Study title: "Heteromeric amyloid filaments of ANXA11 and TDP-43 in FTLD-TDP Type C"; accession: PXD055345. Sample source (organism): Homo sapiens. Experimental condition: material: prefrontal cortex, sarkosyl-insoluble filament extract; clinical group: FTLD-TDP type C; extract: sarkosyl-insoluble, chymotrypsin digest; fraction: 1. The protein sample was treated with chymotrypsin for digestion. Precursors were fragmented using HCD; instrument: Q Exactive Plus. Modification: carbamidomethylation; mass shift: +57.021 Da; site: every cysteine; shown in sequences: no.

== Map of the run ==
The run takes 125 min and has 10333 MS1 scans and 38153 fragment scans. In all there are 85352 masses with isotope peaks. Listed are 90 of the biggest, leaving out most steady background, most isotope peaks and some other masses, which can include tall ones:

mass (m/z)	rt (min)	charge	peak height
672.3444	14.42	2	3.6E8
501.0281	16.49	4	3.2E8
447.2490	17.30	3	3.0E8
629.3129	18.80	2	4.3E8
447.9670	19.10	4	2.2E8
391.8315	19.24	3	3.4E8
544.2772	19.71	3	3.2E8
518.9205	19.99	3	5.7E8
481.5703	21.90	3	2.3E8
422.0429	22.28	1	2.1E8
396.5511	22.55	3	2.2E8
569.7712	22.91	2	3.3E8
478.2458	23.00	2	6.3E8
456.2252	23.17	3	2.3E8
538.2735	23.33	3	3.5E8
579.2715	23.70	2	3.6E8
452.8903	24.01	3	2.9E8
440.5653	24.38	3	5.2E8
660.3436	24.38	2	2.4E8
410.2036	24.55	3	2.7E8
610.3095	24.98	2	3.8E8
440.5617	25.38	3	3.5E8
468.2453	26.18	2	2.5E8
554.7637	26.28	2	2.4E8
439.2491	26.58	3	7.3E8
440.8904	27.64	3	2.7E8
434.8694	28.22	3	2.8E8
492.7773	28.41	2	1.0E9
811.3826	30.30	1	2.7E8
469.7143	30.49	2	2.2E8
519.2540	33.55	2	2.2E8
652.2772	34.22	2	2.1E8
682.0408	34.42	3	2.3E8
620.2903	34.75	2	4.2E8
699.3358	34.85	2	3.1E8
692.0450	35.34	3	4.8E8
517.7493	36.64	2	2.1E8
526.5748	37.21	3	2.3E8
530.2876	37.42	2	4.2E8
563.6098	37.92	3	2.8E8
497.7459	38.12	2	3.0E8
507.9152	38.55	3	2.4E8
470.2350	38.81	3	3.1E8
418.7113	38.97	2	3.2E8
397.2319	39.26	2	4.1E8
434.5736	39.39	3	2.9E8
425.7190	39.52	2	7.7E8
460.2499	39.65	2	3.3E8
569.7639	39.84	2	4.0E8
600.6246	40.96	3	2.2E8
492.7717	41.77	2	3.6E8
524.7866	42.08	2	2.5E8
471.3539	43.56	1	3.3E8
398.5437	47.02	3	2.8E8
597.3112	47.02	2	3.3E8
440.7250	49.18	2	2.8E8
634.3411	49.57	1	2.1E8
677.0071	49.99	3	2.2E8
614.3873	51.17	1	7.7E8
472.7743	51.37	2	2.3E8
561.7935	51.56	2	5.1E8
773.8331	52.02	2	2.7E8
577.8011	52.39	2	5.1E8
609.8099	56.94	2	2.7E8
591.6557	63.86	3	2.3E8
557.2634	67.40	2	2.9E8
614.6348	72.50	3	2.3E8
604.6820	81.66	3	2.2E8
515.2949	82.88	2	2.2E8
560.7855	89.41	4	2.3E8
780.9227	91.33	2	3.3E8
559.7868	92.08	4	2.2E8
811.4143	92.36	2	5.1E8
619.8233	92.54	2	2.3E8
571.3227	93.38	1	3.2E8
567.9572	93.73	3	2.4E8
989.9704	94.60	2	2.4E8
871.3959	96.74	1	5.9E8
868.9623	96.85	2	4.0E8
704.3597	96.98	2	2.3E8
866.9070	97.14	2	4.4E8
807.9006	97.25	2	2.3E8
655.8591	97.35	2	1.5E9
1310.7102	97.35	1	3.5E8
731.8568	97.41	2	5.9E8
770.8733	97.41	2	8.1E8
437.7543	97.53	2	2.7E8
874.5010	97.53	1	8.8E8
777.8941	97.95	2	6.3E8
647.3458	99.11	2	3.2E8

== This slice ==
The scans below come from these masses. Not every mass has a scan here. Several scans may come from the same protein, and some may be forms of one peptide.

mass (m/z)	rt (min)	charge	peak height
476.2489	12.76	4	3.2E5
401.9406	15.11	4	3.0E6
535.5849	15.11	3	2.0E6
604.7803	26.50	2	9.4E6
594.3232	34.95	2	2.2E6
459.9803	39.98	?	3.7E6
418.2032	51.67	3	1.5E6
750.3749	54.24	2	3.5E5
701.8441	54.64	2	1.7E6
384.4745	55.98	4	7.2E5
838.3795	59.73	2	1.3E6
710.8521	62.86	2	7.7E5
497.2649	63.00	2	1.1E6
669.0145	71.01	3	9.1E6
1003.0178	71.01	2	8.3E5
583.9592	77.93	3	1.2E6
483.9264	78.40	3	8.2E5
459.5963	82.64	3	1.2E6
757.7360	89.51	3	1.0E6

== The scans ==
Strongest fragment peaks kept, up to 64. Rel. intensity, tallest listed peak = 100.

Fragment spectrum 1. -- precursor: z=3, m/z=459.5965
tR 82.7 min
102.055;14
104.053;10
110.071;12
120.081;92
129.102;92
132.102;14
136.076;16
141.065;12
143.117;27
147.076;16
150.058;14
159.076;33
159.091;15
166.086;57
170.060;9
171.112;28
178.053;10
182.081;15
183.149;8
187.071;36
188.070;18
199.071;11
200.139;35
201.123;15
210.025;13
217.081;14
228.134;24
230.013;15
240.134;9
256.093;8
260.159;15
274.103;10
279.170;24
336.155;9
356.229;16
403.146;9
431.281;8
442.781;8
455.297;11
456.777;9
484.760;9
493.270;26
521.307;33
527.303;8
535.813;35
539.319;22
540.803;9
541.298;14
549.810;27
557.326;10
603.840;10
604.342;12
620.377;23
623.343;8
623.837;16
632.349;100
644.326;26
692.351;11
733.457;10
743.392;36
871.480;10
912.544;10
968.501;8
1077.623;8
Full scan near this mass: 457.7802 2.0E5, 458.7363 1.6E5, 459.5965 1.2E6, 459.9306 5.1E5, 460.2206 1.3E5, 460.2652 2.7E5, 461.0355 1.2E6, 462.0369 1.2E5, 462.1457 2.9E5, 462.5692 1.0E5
Fragment matches:
imm E	102.055
imm F	120.081
a2	143.117
int. GE-CO	159.076
y1	166.086
b2	171.112
int. GE	187.071
int. ES-H2O	199.071
int. NL-CO	200.139
int. ES	217.081
int. NL	228.134
int. GES-H2O	256.093
int. GES	274.103
y2	279.170
int. KNL	356.229
int. GESE	403.146
y7^2	431.281
int. LVKN	455.297
y4	521.307
y9^2	539.319
b10-H2O^2	540.803
b10-NH3^2	541.298
b10^2	549.810
y10^2	603.840
y10^2 13C	604.342
y5	620.377
y11-H2O^2	623.343
y11-NH3^2	623.837
y11^2	632.349
b6	644.326
y6	733.457
y9	1077.623
Candidate peptides:
- LGESEKLVKNLF, 0.99
Source protein: Vacuolar protein sorting-associated protein 4B (VPS4B, O75351) (or a close relative)

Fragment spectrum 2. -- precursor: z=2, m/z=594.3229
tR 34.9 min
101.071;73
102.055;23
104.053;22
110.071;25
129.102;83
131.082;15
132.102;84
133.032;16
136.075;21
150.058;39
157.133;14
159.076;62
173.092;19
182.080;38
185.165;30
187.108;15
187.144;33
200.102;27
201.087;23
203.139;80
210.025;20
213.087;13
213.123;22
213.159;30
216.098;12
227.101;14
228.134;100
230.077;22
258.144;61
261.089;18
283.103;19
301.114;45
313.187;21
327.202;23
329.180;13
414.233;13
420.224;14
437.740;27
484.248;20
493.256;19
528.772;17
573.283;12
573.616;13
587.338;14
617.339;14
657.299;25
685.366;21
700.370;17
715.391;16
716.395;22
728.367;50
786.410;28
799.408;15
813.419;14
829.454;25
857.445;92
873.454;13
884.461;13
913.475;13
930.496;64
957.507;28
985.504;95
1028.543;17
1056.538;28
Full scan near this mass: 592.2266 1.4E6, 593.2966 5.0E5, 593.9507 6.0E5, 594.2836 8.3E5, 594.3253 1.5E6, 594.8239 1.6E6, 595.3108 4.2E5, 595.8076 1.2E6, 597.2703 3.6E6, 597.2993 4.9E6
Fragment matches:
imm Q	101.071
imm E	102.055
a2	131.082
y1	132.102
b2	159.076
y2	203.139
int. GVA	228.134
b3	258.144
y3-H2O	313.187
b4	329.180
b9-H2O^2	420.224
b10-H2O^2	484.248
b10^2	493.256
b11^2	528.772
b7	685.366
b8	786.410
a9	829.454
b9	857.445
y9-NH3	913.475
y9	930.496
a10	957.507
b10	985.504
a11	1028.543
b11	1056.538
Candidate peptides:
- TGVAARETAQAL, 0.99
Source protein: Talin-2 (TLN2, Q9Y4G6)

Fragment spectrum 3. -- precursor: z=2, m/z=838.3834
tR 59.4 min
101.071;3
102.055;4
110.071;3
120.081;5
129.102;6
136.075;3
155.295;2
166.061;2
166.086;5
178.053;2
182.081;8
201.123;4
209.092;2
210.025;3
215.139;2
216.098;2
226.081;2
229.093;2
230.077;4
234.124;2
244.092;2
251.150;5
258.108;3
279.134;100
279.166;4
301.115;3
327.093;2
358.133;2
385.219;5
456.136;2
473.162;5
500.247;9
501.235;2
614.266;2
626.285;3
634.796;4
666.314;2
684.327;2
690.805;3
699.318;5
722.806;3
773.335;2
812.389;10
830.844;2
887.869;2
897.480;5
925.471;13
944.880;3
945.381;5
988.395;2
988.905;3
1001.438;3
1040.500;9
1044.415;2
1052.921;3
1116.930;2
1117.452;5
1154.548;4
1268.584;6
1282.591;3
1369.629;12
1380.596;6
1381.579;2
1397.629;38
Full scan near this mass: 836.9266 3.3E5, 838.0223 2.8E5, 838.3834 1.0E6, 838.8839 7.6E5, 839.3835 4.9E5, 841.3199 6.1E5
Fragment matches:
imm Q	101.071
imm E	102.055
imm Y	136.075
y1	182.081
a2	201.123
int. SQ	216.098
int. NE-H2O	226.081
int. NN	229.093
int. DN	230.077
int. NE	244.092
y2	279.134
int. NNE	358.133
b3	385.219
int. DNNE	473.162
b4	500.247
b11-NH3^2	626.285
b11^2	634.796
b6-H2O	666.314
b6	684.327
b12-NH3^2	690.805
b12^2	699.318
b7	812.389
a8	897.480
b8	925.471
b9	1040.500
b10	1154.548
b11	1268.584
a12	1369.629
b12-NH3	1380.596
b12	1397.629
Candidate peptides:
- DLRDPSQIDNNEPY, 0.99
Source protein: Eukaryotic translation initiation factor 3 subunit I (EIF3I, Q13347)

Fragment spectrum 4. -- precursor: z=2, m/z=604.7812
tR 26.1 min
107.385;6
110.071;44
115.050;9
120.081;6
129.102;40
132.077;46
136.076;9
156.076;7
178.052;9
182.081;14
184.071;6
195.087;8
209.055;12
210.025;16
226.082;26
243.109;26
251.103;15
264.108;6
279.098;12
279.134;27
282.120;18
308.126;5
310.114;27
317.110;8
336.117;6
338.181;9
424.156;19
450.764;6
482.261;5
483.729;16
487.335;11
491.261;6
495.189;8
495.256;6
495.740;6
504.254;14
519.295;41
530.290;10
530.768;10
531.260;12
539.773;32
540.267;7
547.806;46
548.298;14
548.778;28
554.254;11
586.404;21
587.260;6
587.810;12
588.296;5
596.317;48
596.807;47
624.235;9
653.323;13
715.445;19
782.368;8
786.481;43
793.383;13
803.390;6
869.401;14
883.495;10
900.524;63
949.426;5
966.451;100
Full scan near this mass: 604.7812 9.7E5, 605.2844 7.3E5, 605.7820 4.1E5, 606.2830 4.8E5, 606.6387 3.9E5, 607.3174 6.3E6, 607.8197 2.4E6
Fragment matches:
imm Y	136.076
y1	182.081
b2-NH3	226.082
b2	243.109
y2	338.181
y8^2	483.729
y4	554.254
y5	653.323
y6	782.368
y7	869.401
y8-NH3	949.426
y8	966.451
Candidate peptides:
- NQPSEVTDRY, 0.99
Source protein: CaM kinase-like vesicle-associated protein (CAMKV, Q8NCB2)

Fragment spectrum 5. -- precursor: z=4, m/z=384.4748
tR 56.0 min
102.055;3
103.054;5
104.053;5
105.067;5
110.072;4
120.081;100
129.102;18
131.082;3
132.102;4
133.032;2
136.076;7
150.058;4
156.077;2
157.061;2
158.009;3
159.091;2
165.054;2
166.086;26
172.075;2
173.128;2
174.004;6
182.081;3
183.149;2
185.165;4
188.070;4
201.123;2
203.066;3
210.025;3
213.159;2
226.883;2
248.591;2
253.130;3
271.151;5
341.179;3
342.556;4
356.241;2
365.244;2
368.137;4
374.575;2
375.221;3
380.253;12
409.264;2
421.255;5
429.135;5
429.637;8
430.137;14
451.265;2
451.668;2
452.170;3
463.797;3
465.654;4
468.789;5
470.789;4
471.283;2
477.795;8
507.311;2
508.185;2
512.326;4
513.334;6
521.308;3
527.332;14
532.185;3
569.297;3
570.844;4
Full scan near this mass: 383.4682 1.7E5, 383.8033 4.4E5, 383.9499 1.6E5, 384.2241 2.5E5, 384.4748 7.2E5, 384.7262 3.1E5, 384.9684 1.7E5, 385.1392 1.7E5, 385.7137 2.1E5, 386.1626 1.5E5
Fragment matches:
imm F	120.081
y1	166.086
int. IS-CO	173.128
int. IV-CO	185.165
int. IS	201.123
int. SD	203.066
int. IV	213.159
b2	271.151
a3	356.241
b7^2	421.255
b8-H2O^2	468.789
b8^2	477.795
b4	512.326
b4 13C	513.334
b9^2	527.332
Candidate peptides:
- NRLKNSKIVISDF isolated at M+1, 0.99
Source protein: CaM kinase-like vesicle-associated protein (CAMKV, Q8NCB2)

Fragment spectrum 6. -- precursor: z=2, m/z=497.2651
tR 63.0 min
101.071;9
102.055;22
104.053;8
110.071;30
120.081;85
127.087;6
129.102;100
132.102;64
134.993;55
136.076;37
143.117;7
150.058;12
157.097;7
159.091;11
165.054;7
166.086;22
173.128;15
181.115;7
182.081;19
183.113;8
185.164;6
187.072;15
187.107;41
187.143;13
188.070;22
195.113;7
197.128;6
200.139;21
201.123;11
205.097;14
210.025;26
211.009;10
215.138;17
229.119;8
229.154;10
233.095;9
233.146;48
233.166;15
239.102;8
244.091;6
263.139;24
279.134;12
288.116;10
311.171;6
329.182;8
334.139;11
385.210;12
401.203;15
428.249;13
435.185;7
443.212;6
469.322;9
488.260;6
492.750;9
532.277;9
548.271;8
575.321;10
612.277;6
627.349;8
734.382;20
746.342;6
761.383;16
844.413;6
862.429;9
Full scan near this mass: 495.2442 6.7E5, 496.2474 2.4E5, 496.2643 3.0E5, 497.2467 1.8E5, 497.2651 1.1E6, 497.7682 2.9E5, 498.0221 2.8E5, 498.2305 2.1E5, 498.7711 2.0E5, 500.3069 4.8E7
Fragment matches:
imm E	102.055
imm F	120.081
y1	132.102
b2-NH3	183.113
b2	200.139
y2-H2O	215.138
y2	233.146
int. GET	288.116
b3-H2O	311.171
b3	329.182
int. FGE	334.139
y4-H2O	401.203
b4	428.249
int. FGET	435.185
p-H2O^2	488.260
y5-H2O	548.271
b5	575.321
b7	761.383
b8-H2O	844.413
b8	862.429
Candidate peptides:
- AKEVFGETL, 0.99
Source protein: BTB/POZ domain-containing protein KCTD16 (KCTD16, Q68DU8)

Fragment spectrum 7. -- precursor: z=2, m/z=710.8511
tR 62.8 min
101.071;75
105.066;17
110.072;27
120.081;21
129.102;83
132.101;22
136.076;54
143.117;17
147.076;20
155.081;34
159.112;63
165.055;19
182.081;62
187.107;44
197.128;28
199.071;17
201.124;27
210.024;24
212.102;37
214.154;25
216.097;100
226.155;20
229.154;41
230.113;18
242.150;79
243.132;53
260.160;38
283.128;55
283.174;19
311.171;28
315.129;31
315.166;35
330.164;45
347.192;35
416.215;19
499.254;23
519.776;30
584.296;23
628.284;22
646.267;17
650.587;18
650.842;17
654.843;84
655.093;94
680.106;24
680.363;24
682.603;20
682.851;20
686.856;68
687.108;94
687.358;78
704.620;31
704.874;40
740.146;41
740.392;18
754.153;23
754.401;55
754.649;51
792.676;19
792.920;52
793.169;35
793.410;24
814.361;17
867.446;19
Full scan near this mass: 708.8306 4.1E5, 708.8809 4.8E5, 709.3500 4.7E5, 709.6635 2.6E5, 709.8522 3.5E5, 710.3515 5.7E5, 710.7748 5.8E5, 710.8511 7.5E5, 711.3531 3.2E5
Fragment matches:
imm Q	101.071
y1	132.101
a2	159.112
b2	187.107
y2-H2O	242.150
y2-NH3	243.132
y2	260.160
b3	315.166
y3-NH3	330.164
y3	347.192
b4	416.215
b5-H2O	499.254
b8-H2O	814.361
Candidate peptides:
- SVQTTEGEQISQL isolated at M+1, 0.99
Source protein: Talin-2 (TLN2, Q9Y4G6)

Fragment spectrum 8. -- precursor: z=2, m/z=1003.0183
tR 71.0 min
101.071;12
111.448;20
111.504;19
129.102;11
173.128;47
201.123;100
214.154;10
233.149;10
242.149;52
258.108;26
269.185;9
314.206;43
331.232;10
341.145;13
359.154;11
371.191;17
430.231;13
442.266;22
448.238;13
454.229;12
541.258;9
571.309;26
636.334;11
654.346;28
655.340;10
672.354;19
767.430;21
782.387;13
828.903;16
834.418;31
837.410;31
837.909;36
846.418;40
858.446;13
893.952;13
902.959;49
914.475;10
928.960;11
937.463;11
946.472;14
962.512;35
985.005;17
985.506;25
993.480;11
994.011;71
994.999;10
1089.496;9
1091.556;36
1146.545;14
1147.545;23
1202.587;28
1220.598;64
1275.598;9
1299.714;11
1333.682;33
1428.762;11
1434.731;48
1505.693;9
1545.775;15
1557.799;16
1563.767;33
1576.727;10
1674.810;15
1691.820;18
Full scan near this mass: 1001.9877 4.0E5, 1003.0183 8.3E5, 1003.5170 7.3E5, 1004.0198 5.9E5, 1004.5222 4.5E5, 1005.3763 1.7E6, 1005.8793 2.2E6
Fragment matches:
imm Q	101.071
a2	173.128
b2	201.123
int. IQ-CO	214.154
y2	233.149
int. IQ	242.149
int. QE	258.108
b3	314.206
int. QET-H2O	341.145
int. QET	359.154
int. IQE	371.191
y5-H2O	430.231
b4	442.266
y5	448.238
b5	571.309
b6-H2O	654.346
b6	672.354
b7-H2O	767.430
y14^2	782.387
y8	834.418
y15-H2O^2	837.410
y15-NH3^2	837.909
y15^2	846.418
y16-H2O^2	893.952
y16^2	902.959
b8	914.475
b17-NH3^2	928.960
b17^2	937.463
y9	962.512
p-H2O^2	994.011
y10	1091.556
y11-H2O	1202.587
y11	1220.598
b11	1299.714
y12	1333.682
b12	1428.762
y13	1434.731
b13	1557.799
y14	1563.767
y15-NH3	1674.810
y15	1691.820
Candidate peptides:
- SLIQETIEEKKEEGTGTL, 0.99
Source protein: Talin-2 (TLN2, Q9Y4G6)

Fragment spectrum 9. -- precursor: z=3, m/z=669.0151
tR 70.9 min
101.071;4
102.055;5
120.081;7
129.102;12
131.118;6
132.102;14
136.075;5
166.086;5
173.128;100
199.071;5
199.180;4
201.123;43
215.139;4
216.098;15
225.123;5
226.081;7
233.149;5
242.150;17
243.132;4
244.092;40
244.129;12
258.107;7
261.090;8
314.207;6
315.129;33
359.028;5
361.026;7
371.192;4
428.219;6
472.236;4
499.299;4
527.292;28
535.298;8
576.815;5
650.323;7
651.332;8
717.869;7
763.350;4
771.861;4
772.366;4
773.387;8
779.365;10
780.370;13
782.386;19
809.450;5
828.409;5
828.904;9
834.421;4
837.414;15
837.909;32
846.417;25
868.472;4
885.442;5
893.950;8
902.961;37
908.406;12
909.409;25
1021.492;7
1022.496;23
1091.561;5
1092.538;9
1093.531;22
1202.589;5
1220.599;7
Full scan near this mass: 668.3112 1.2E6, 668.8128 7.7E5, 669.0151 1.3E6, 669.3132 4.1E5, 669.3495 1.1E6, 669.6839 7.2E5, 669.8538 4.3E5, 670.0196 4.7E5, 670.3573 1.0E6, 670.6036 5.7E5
Same neutral mass as scan 8, in a different charge state and at about the same time. Recurring here: that scan's b3, y2, y8, y10, y11, y14^2, y15^2 and y16^2.
Fragment matches:
imm Q	101.071
imm E	102.055
y1	132.102
a2	173.128
b2	201.123
y2-H2O	215.139
int. GTG	216.098
int. IE-H2O	225.123
y2	233.149
int. IQ	242.150
int. IE	243.132
int. QE	258.107
b3	314.207
int. IQE	371.192
int. IQET	472.236
y13^2	717.869
y14-H2O^2	773.387
y14^2	782.386
y8	834.421
y15-H2O^2	837.414
y15-NH3^2	837.909
y15^2	846.417
y16-H2O^2	893.950
y16^2	902.961
y10	1091.561
y11-H2O	1202.589
y11	1220.599
Candidate peptides:
- SLIQETIEEKKEEGTGTL, 0.99
Source protein: Talin-2 (TLN2, Q9Y4G6)
Another precursor seems to contribute: NEALEEDAARAF, 2+, precursor 668.31. Ions: y1 166.086, b2 244.092, b3 315.129, y5 535.298, y6 650.323, y7 779.365, y8 908.406, y9 1021.492

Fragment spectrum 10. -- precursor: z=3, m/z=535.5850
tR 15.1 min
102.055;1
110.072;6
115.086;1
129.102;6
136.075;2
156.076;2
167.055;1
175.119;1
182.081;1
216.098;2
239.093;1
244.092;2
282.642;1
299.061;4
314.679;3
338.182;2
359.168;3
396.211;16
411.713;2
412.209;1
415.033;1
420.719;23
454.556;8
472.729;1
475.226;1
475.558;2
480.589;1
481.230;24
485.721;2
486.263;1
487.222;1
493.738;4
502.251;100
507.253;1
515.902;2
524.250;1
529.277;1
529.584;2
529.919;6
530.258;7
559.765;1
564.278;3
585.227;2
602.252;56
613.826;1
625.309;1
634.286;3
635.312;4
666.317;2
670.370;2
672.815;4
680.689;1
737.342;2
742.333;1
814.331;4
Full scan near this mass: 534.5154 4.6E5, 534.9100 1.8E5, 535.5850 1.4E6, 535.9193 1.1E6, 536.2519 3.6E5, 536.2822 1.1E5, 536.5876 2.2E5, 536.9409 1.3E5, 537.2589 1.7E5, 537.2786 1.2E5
Fragment matches:
imm E	102.055
imm Y	136.075
y1	182.081
a2	216.098
b2	244.092
y4^2	282.642
y2	338.182
int. SRD	359.168
y6^2	396.211
y11^3	454.556
b8^2	485.721
b4	487.222
y8-NH3^2	493.738
y8^2	502.251
p-H2O^3	529.584
y9^2	559.765
y4	564.278
b5-NH3	585.227
b5	602.252
b11^2	634.286
y5	635.312
int. PDRAPE	666.317
y11-NH3^2	672.815
y12-NH3^2	737.342
b7	814.331
Candidate peptides:
- NESRDPDRAPERY, 0.99
Source protein: BTB/POZ domain-containing protein KCTD16 (KCTD16, Q68DU8)

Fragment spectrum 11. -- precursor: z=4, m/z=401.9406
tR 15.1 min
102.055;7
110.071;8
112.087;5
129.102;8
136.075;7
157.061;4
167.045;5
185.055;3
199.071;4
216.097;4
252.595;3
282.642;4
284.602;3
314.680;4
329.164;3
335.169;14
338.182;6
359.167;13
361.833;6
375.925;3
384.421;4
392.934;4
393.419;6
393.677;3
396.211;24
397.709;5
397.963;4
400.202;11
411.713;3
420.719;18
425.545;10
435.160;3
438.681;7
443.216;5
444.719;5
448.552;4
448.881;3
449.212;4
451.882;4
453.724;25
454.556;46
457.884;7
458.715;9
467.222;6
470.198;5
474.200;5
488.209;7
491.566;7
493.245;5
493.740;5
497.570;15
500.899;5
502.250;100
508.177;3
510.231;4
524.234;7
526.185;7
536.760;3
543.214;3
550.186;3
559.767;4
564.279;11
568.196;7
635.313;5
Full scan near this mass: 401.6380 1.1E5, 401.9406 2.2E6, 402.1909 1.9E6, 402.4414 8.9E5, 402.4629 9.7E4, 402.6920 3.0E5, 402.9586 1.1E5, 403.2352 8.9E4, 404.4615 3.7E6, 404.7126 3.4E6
The same neutral mass as scan 10, at another charge and at about the same time. Recurring here: that scan's y2, y4, y4^2, y5, y6^2, y8^2, y9^2 and y11^3.
Fragment matches:
imm E	102.055
imm R-NH3	112.087
imm Y	136.075
a2	216.097
y4^2	282.642
y8^3	335.169
y2	338.182
int. SRD	359.167
y6^2	396.211
y10^3	425.545
y7-H2O^2	444.719
y3-H2O	449.212
y7^2	453.724
y11^3	454.556
y3	467.222
b4-NH3	470.198
int. ESRD	488.209
y8-H2O^2	493.245
y8-NH3^2	493.740
y12^3	497.570
y8^2	502.250
y9^2	559.767
y4	564.279
y5	635.313
Candidate peptides:
- NESRDPDRAPERY, 0.99
Source protein: BTB/POZ domain-containing protein KCTD16 (KCTD16, Q68DU8)

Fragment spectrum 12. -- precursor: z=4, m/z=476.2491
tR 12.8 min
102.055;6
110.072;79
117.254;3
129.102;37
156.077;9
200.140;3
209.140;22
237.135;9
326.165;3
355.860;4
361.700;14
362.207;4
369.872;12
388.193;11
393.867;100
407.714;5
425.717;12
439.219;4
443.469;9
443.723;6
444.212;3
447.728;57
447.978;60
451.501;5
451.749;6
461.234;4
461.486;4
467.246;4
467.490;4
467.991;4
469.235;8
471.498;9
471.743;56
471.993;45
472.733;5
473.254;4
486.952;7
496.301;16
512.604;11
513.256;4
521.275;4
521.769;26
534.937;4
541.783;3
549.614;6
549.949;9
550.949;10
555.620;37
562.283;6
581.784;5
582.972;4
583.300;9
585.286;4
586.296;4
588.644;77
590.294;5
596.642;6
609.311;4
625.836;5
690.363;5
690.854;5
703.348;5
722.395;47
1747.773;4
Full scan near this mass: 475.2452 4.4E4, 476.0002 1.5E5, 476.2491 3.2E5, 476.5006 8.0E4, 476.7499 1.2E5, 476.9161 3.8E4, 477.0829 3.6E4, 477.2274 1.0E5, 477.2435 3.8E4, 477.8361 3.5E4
Fragment matches:
imm E	102.055
imm H	110.072
a2	209.140
b2	237.135
b5^2	326.165
y6^2	361.700
b9^3	393.867
b11^3	469.235
p-H2O^4	471.498
p-NH3^4	471.743
p-NH3^4 13C	471.993
y4	496.301
y12^3	512.604
y13^3	555.620
b9-NH3^2	581.784
y14^3	588.644
b9^2	590.294
y10^2	625.836
y11^2	690.363
b11^2	703.348
y6	722.395
Candidate peptides:
- HVEREKERDPEHRAL isolated at M+1, 0.99
Source protein: Isoform 2 of Vitamin K epoxide reductase complex subunit 1-like protein 1 (VKORC1L1, Q8N0U8-2) (or a close relative)

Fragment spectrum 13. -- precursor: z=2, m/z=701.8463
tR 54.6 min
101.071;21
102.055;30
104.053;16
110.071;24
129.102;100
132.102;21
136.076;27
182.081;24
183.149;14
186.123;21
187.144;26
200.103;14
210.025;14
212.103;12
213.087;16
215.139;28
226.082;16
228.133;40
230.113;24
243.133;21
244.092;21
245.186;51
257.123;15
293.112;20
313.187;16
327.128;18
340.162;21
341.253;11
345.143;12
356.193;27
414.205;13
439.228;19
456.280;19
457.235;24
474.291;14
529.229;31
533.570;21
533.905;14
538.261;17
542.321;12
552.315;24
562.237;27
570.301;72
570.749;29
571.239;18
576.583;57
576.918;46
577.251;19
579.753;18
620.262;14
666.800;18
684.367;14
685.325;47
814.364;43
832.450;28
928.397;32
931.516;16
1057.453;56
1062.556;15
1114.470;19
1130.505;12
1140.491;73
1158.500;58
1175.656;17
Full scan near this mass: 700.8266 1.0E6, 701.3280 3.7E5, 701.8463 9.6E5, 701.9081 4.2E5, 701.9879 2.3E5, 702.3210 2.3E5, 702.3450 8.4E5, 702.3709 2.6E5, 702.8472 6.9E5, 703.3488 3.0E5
Fragment matches:
imm Q	101.071
imm E	102.055
y1	132.102
y2	245.186
int. NET-H2O	327.128
int. NET	345.143
b3	414.205
b9^2	529.229
b5	570.301
b10-H2O^2	570.749
b10-NH3^2	571.239
b10^2	579.753
b6	685.325
b7	814.364
b8	928.397
b9	1057.453
a10	1130.505
b10-H2O	1140.491
b10	1158.500
Candidate peptides:
- REQGVDENETLL, 0.99
Source protein: Talin-2 (TLN2, Q9Y4G6)

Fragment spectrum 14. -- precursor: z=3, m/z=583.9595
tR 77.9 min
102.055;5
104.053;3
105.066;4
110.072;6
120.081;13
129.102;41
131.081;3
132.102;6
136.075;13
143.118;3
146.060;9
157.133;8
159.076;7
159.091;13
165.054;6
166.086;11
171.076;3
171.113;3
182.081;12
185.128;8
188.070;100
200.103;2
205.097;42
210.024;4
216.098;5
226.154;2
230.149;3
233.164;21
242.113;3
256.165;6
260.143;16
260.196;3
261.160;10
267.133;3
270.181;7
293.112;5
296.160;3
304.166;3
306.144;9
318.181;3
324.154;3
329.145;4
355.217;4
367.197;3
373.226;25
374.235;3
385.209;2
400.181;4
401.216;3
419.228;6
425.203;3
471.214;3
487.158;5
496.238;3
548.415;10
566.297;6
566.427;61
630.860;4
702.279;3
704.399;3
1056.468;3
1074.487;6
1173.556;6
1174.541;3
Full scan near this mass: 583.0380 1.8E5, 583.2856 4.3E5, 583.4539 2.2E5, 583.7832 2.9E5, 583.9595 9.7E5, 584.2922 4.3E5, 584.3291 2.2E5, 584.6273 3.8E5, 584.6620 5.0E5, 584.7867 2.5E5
Fragment matches:
imm M	104.053
imm W	159.091
y1	205.097
b2	260.143
y2	304.166
b3-H2O	355.217
b3	373.226
Candidate peptides:
- MKIPCNDSKITSAVW, 0.90
Source protein: Eukaryotic translation initiation factor 3 subunit I (EIF3I, Q13347)

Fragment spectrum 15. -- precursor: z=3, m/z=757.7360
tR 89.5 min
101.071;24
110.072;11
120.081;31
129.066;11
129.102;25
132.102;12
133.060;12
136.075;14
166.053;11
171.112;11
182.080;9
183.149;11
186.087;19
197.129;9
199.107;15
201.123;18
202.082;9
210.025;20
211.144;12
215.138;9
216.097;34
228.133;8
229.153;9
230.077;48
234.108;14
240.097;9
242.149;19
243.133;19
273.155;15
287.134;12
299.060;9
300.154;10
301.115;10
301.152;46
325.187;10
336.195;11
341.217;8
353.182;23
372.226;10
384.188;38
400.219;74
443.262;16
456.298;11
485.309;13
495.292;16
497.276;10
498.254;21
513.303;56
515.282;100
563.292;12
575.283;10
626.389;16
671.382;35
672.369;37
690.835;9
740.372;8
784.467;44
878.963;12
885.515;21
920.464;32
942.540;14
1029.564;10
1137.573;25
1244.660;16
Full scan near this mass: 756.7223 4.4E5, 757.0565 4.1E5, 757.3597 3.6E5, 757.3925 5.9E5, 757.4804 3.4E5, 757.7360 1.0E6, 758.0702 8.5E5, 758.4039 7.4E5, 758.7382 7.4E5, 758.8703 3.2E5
Fragment matches:
imm Q	101.071
y1	132.102
y2-H2O	242.149
y2-NH3	243.133
int. TGQ	287.134
y3-NH3	300.154
int. GDQ	301.115
b6^2	336.195
int. PTGQ	384.188
y4-H2O	400.219
b8^2	443.262
y5-H2O	497.276
y5-NH3	498.254
y5	515.282
b6	671.382
b13^2	672.369
b7	784.467
b17^2	878.963
b8	885.515
b9	942.540
b10	1029.564
b12	1244.660
Candidate peptides:
- RTVVNTITGSTNVGDQLPTGQL, 0.90
Source protein: AP-3 complex subunit mu-2 (AP3M2, P53677)

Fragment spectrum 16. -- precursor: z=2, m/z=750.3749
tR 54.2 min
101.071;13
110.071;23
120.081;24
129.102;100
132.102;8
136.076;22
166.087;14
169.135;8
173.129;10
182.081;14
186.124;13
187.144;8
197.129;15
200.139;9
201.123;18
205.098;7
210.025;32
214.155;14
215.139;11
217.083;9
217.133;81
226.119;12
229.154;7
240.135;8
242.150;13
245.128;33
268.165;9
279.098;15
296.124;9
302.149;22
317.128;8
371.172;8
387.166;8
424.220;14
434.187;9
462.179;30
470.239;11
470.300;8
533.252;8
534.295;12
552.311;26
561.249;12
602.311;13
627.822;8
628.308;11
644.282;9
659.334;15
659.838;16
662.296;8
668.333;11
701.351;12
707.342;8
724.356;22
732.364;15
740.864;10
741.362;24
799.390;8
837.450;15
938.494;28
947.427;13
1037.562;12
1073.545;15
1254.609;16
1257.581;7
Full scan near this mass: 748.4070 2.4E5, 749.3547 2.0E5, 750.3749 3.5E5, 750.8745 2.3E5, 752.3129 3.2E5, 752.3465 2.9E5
Fragment matches:
imm F	120.081
imm Y	136.076
int. VT-CO	173.129
y1	182.081
int. TL-CO	187.144
int. TL-H2O	197.129
int. VT	201.123
int. FG	205.098
int. TL	215.139
a2	217.133
b2	245.128
y2-NH3	279.098
y2	296.124
b3	302.149
int. GCV	317.128
y3	424.220
a4	434.187
b4	462.179
a5	533.252
y4	552.311
b5	561.249
b11^2	602.311
b6-H2O	644.282
b12^2	659.334
b12^2 13C	659.838
b6	662.296
y12^2	701.351
y6-NH3	707.342
y6	724.356
p-H2O^2	740.864
p-NH3^2	741.362
y7	837.450
y8	938.494
b9	947.427
y9	1037.562
y11	1254.609
Candidate peptides:
- PFGCVTLGDKKNY isolated at M+1, 0.99
Source protein: CaM kinase-like vesicle-associated protein (CAMKV, Q8NCB2)

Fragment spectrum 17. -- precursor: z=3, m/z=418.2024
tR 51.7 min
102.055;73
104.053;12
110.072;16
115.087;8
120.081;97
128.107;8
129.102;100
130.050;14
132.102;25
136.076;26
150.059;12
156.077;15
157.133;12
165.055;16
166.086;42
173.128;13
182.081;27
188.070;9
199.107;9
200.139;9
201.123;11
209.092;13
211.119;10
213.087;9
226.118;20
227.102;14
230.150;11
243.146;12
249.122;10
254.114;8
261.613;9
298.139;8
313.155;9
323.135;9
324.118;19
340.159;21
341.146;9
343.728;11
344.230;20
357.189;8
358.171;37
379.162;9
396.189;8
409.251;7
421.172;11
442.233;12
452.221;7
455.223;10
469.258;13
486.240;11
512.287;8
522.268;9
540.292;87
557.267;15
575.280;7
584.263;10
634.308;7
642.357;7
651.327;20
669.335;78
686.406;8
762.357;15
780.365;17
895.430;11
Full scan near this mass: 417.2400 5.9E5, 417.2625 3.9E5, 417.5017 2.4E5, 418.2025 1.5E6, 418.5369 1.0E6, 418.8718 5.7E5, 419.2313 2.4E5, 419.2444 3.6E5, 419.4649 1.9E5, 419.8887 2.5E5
Fragment matches:
imm E	102.055
imm F	120.081
y1	166.086
int. PE-CO	199.107
int. PE-H2O	209.092
int. DP	213.087
b2-NH3	226.118
int. PE	227.102
b2	243.146
y2	313.155
b3-H2O	340.159
b3-NH3	341.146
int. EAR	357.189
b3	358.171
b4	455.223
y3	469.258
y4	540.292
b5	584.263
y5-H2O	651.327
y5	669.335
y6-H2O	780.365
y7	895.430
Candidate peptides:
- NKDPEEARFF, 0.99
Source protein: Rab3 GTPase-activating protein non-catalytic subunit (RAB3GAP2, Q9H2M9)

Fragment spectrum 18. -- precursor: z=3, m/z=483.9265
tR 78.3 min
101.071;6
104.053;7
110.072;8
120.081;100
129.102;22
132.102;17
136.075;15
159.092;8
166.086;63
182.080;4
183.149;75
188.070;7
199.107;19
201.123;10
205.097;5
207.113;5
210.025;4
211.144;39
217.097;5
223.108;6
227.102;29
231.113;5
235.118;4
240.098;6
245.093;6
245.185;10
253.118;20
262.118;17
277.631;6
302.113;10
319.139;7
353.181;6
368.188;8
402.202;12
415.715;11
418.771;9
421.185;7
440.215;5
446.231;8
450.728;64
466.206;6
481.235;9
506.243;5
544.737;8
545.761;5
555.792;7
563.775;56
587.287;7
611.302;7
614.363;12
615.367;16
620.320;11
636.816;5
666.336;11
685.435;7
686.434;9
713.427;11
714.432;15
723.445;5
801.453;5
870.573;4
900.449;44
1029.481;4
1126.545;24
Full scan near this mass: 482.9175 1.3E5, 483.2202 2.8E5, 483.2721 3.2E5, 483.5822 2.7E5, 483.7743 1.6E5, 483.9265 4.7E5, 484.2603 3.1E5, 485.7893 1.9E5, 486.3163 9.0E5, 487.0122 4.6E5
Fragment matches:
imm M	104.053
imm H	110.072
imm F	120.081
y1	166.086
a2	183.149
int. PE-CO	199.107
b2	211.144
int. PE	227.102
int. PH	235.118
y7^2	402.202
y12^3	446.231
y8^2	450.728
y9-H2O^2	506.243
y10^2	563.775
y11^2	620.320
y6	666.336
y8	900.449
y10	1126.545
Candidate peptides:
- IPLPEPHARAAMF, 0.99
Source protein: Vacuolar protein sorting-associated protein 4B (VPS4B, O75351)

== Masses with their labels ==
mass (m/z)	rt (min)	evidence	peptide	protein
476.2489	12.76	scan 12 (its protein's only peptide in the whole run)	HVEREKERDPEHRAL isolated at M+1	VKORC1L1 (or a close relative) (rests on one peptide)
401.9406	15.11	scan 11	NESRDPDRAPERY	KCTD16
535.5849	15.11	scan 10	NESRDPDRAPERY	KCTD16
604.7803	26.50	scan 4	NQPSEVTDRY	CAMKV
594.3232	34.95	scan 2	TGVAARETAQAL	TLN2
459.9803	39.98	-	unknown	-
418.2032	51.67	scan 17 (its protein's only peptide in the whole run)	NKDPEEARFF	RAB3GAP2 (rests on one peptide)
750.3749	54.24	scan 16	PFGCVTLGDKKNY isolated at M+1	CAMKV
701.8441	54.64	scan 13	REQGVDENETLL	TLN2
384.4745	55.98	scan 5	NRLKNSKIVISDF isolated at M+1	CAMKV
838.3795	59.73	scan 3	DLRDPSQIDNNEPY	EIF3I
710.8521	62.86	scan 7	SVQTTEGEQISQL isolated at M+1	TLN2
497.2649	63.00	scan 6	AKEVFGETL	KCTD16
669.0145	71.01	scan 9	SLIQETIEEKKEEGTGTL	TLN2
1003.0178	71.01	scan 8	SLIQETIEEKKEEGTGTL	TLN2
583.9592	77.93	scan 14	MKIPCNDSKITSAVW	EIF3I
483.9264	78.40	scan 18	IPLPEPHARAAMF	VPS4B
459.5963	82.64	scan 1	LGESEKLVKNLF	VPS4B (or a close relative)
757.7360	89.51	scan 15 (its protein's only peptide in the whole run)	RTVVNTITGSTNVGDQLPTGQL	AP3M2 (rests on one peptide)

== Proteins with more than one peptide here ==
- Scans 1 and 18: 2 peptides of Vacuolar protein sorting-associated protein 4B (VPS4B, O75351). These scans cover residues 209-220 and 298-310 of its 444 residues. 1 of the peptides could also come from a close relative.
- Scans 2, 7, 8, 9 and 13: 4 peptides of Talin-2 (TLN2, Q9Y4G6). These scans cover residues 130-147, 183-194, 382-394 and 1119-1130 of its 2542 residues.
- Scans 3 and 14: 2 peptides of Eukaryotic translation initiation factor 3 subunit I (EIF3I, Q13347). These scans cover residues 126-154 of its 325 residues.
- Scans 4, 5 and 16: 3 peptides of CaM kinase-like vesicle-associated protein (CAMKV, Q8NCB2). These scans cover residues 2-24 and 155-167 of its 501 residues.
- Scans 6, 10 and 11: 2 peptides of BTB/POZ domain-containing protein KCTD16 (KCTD16, Q68DU8). These scans cover residues 201-222 of its 428 residues.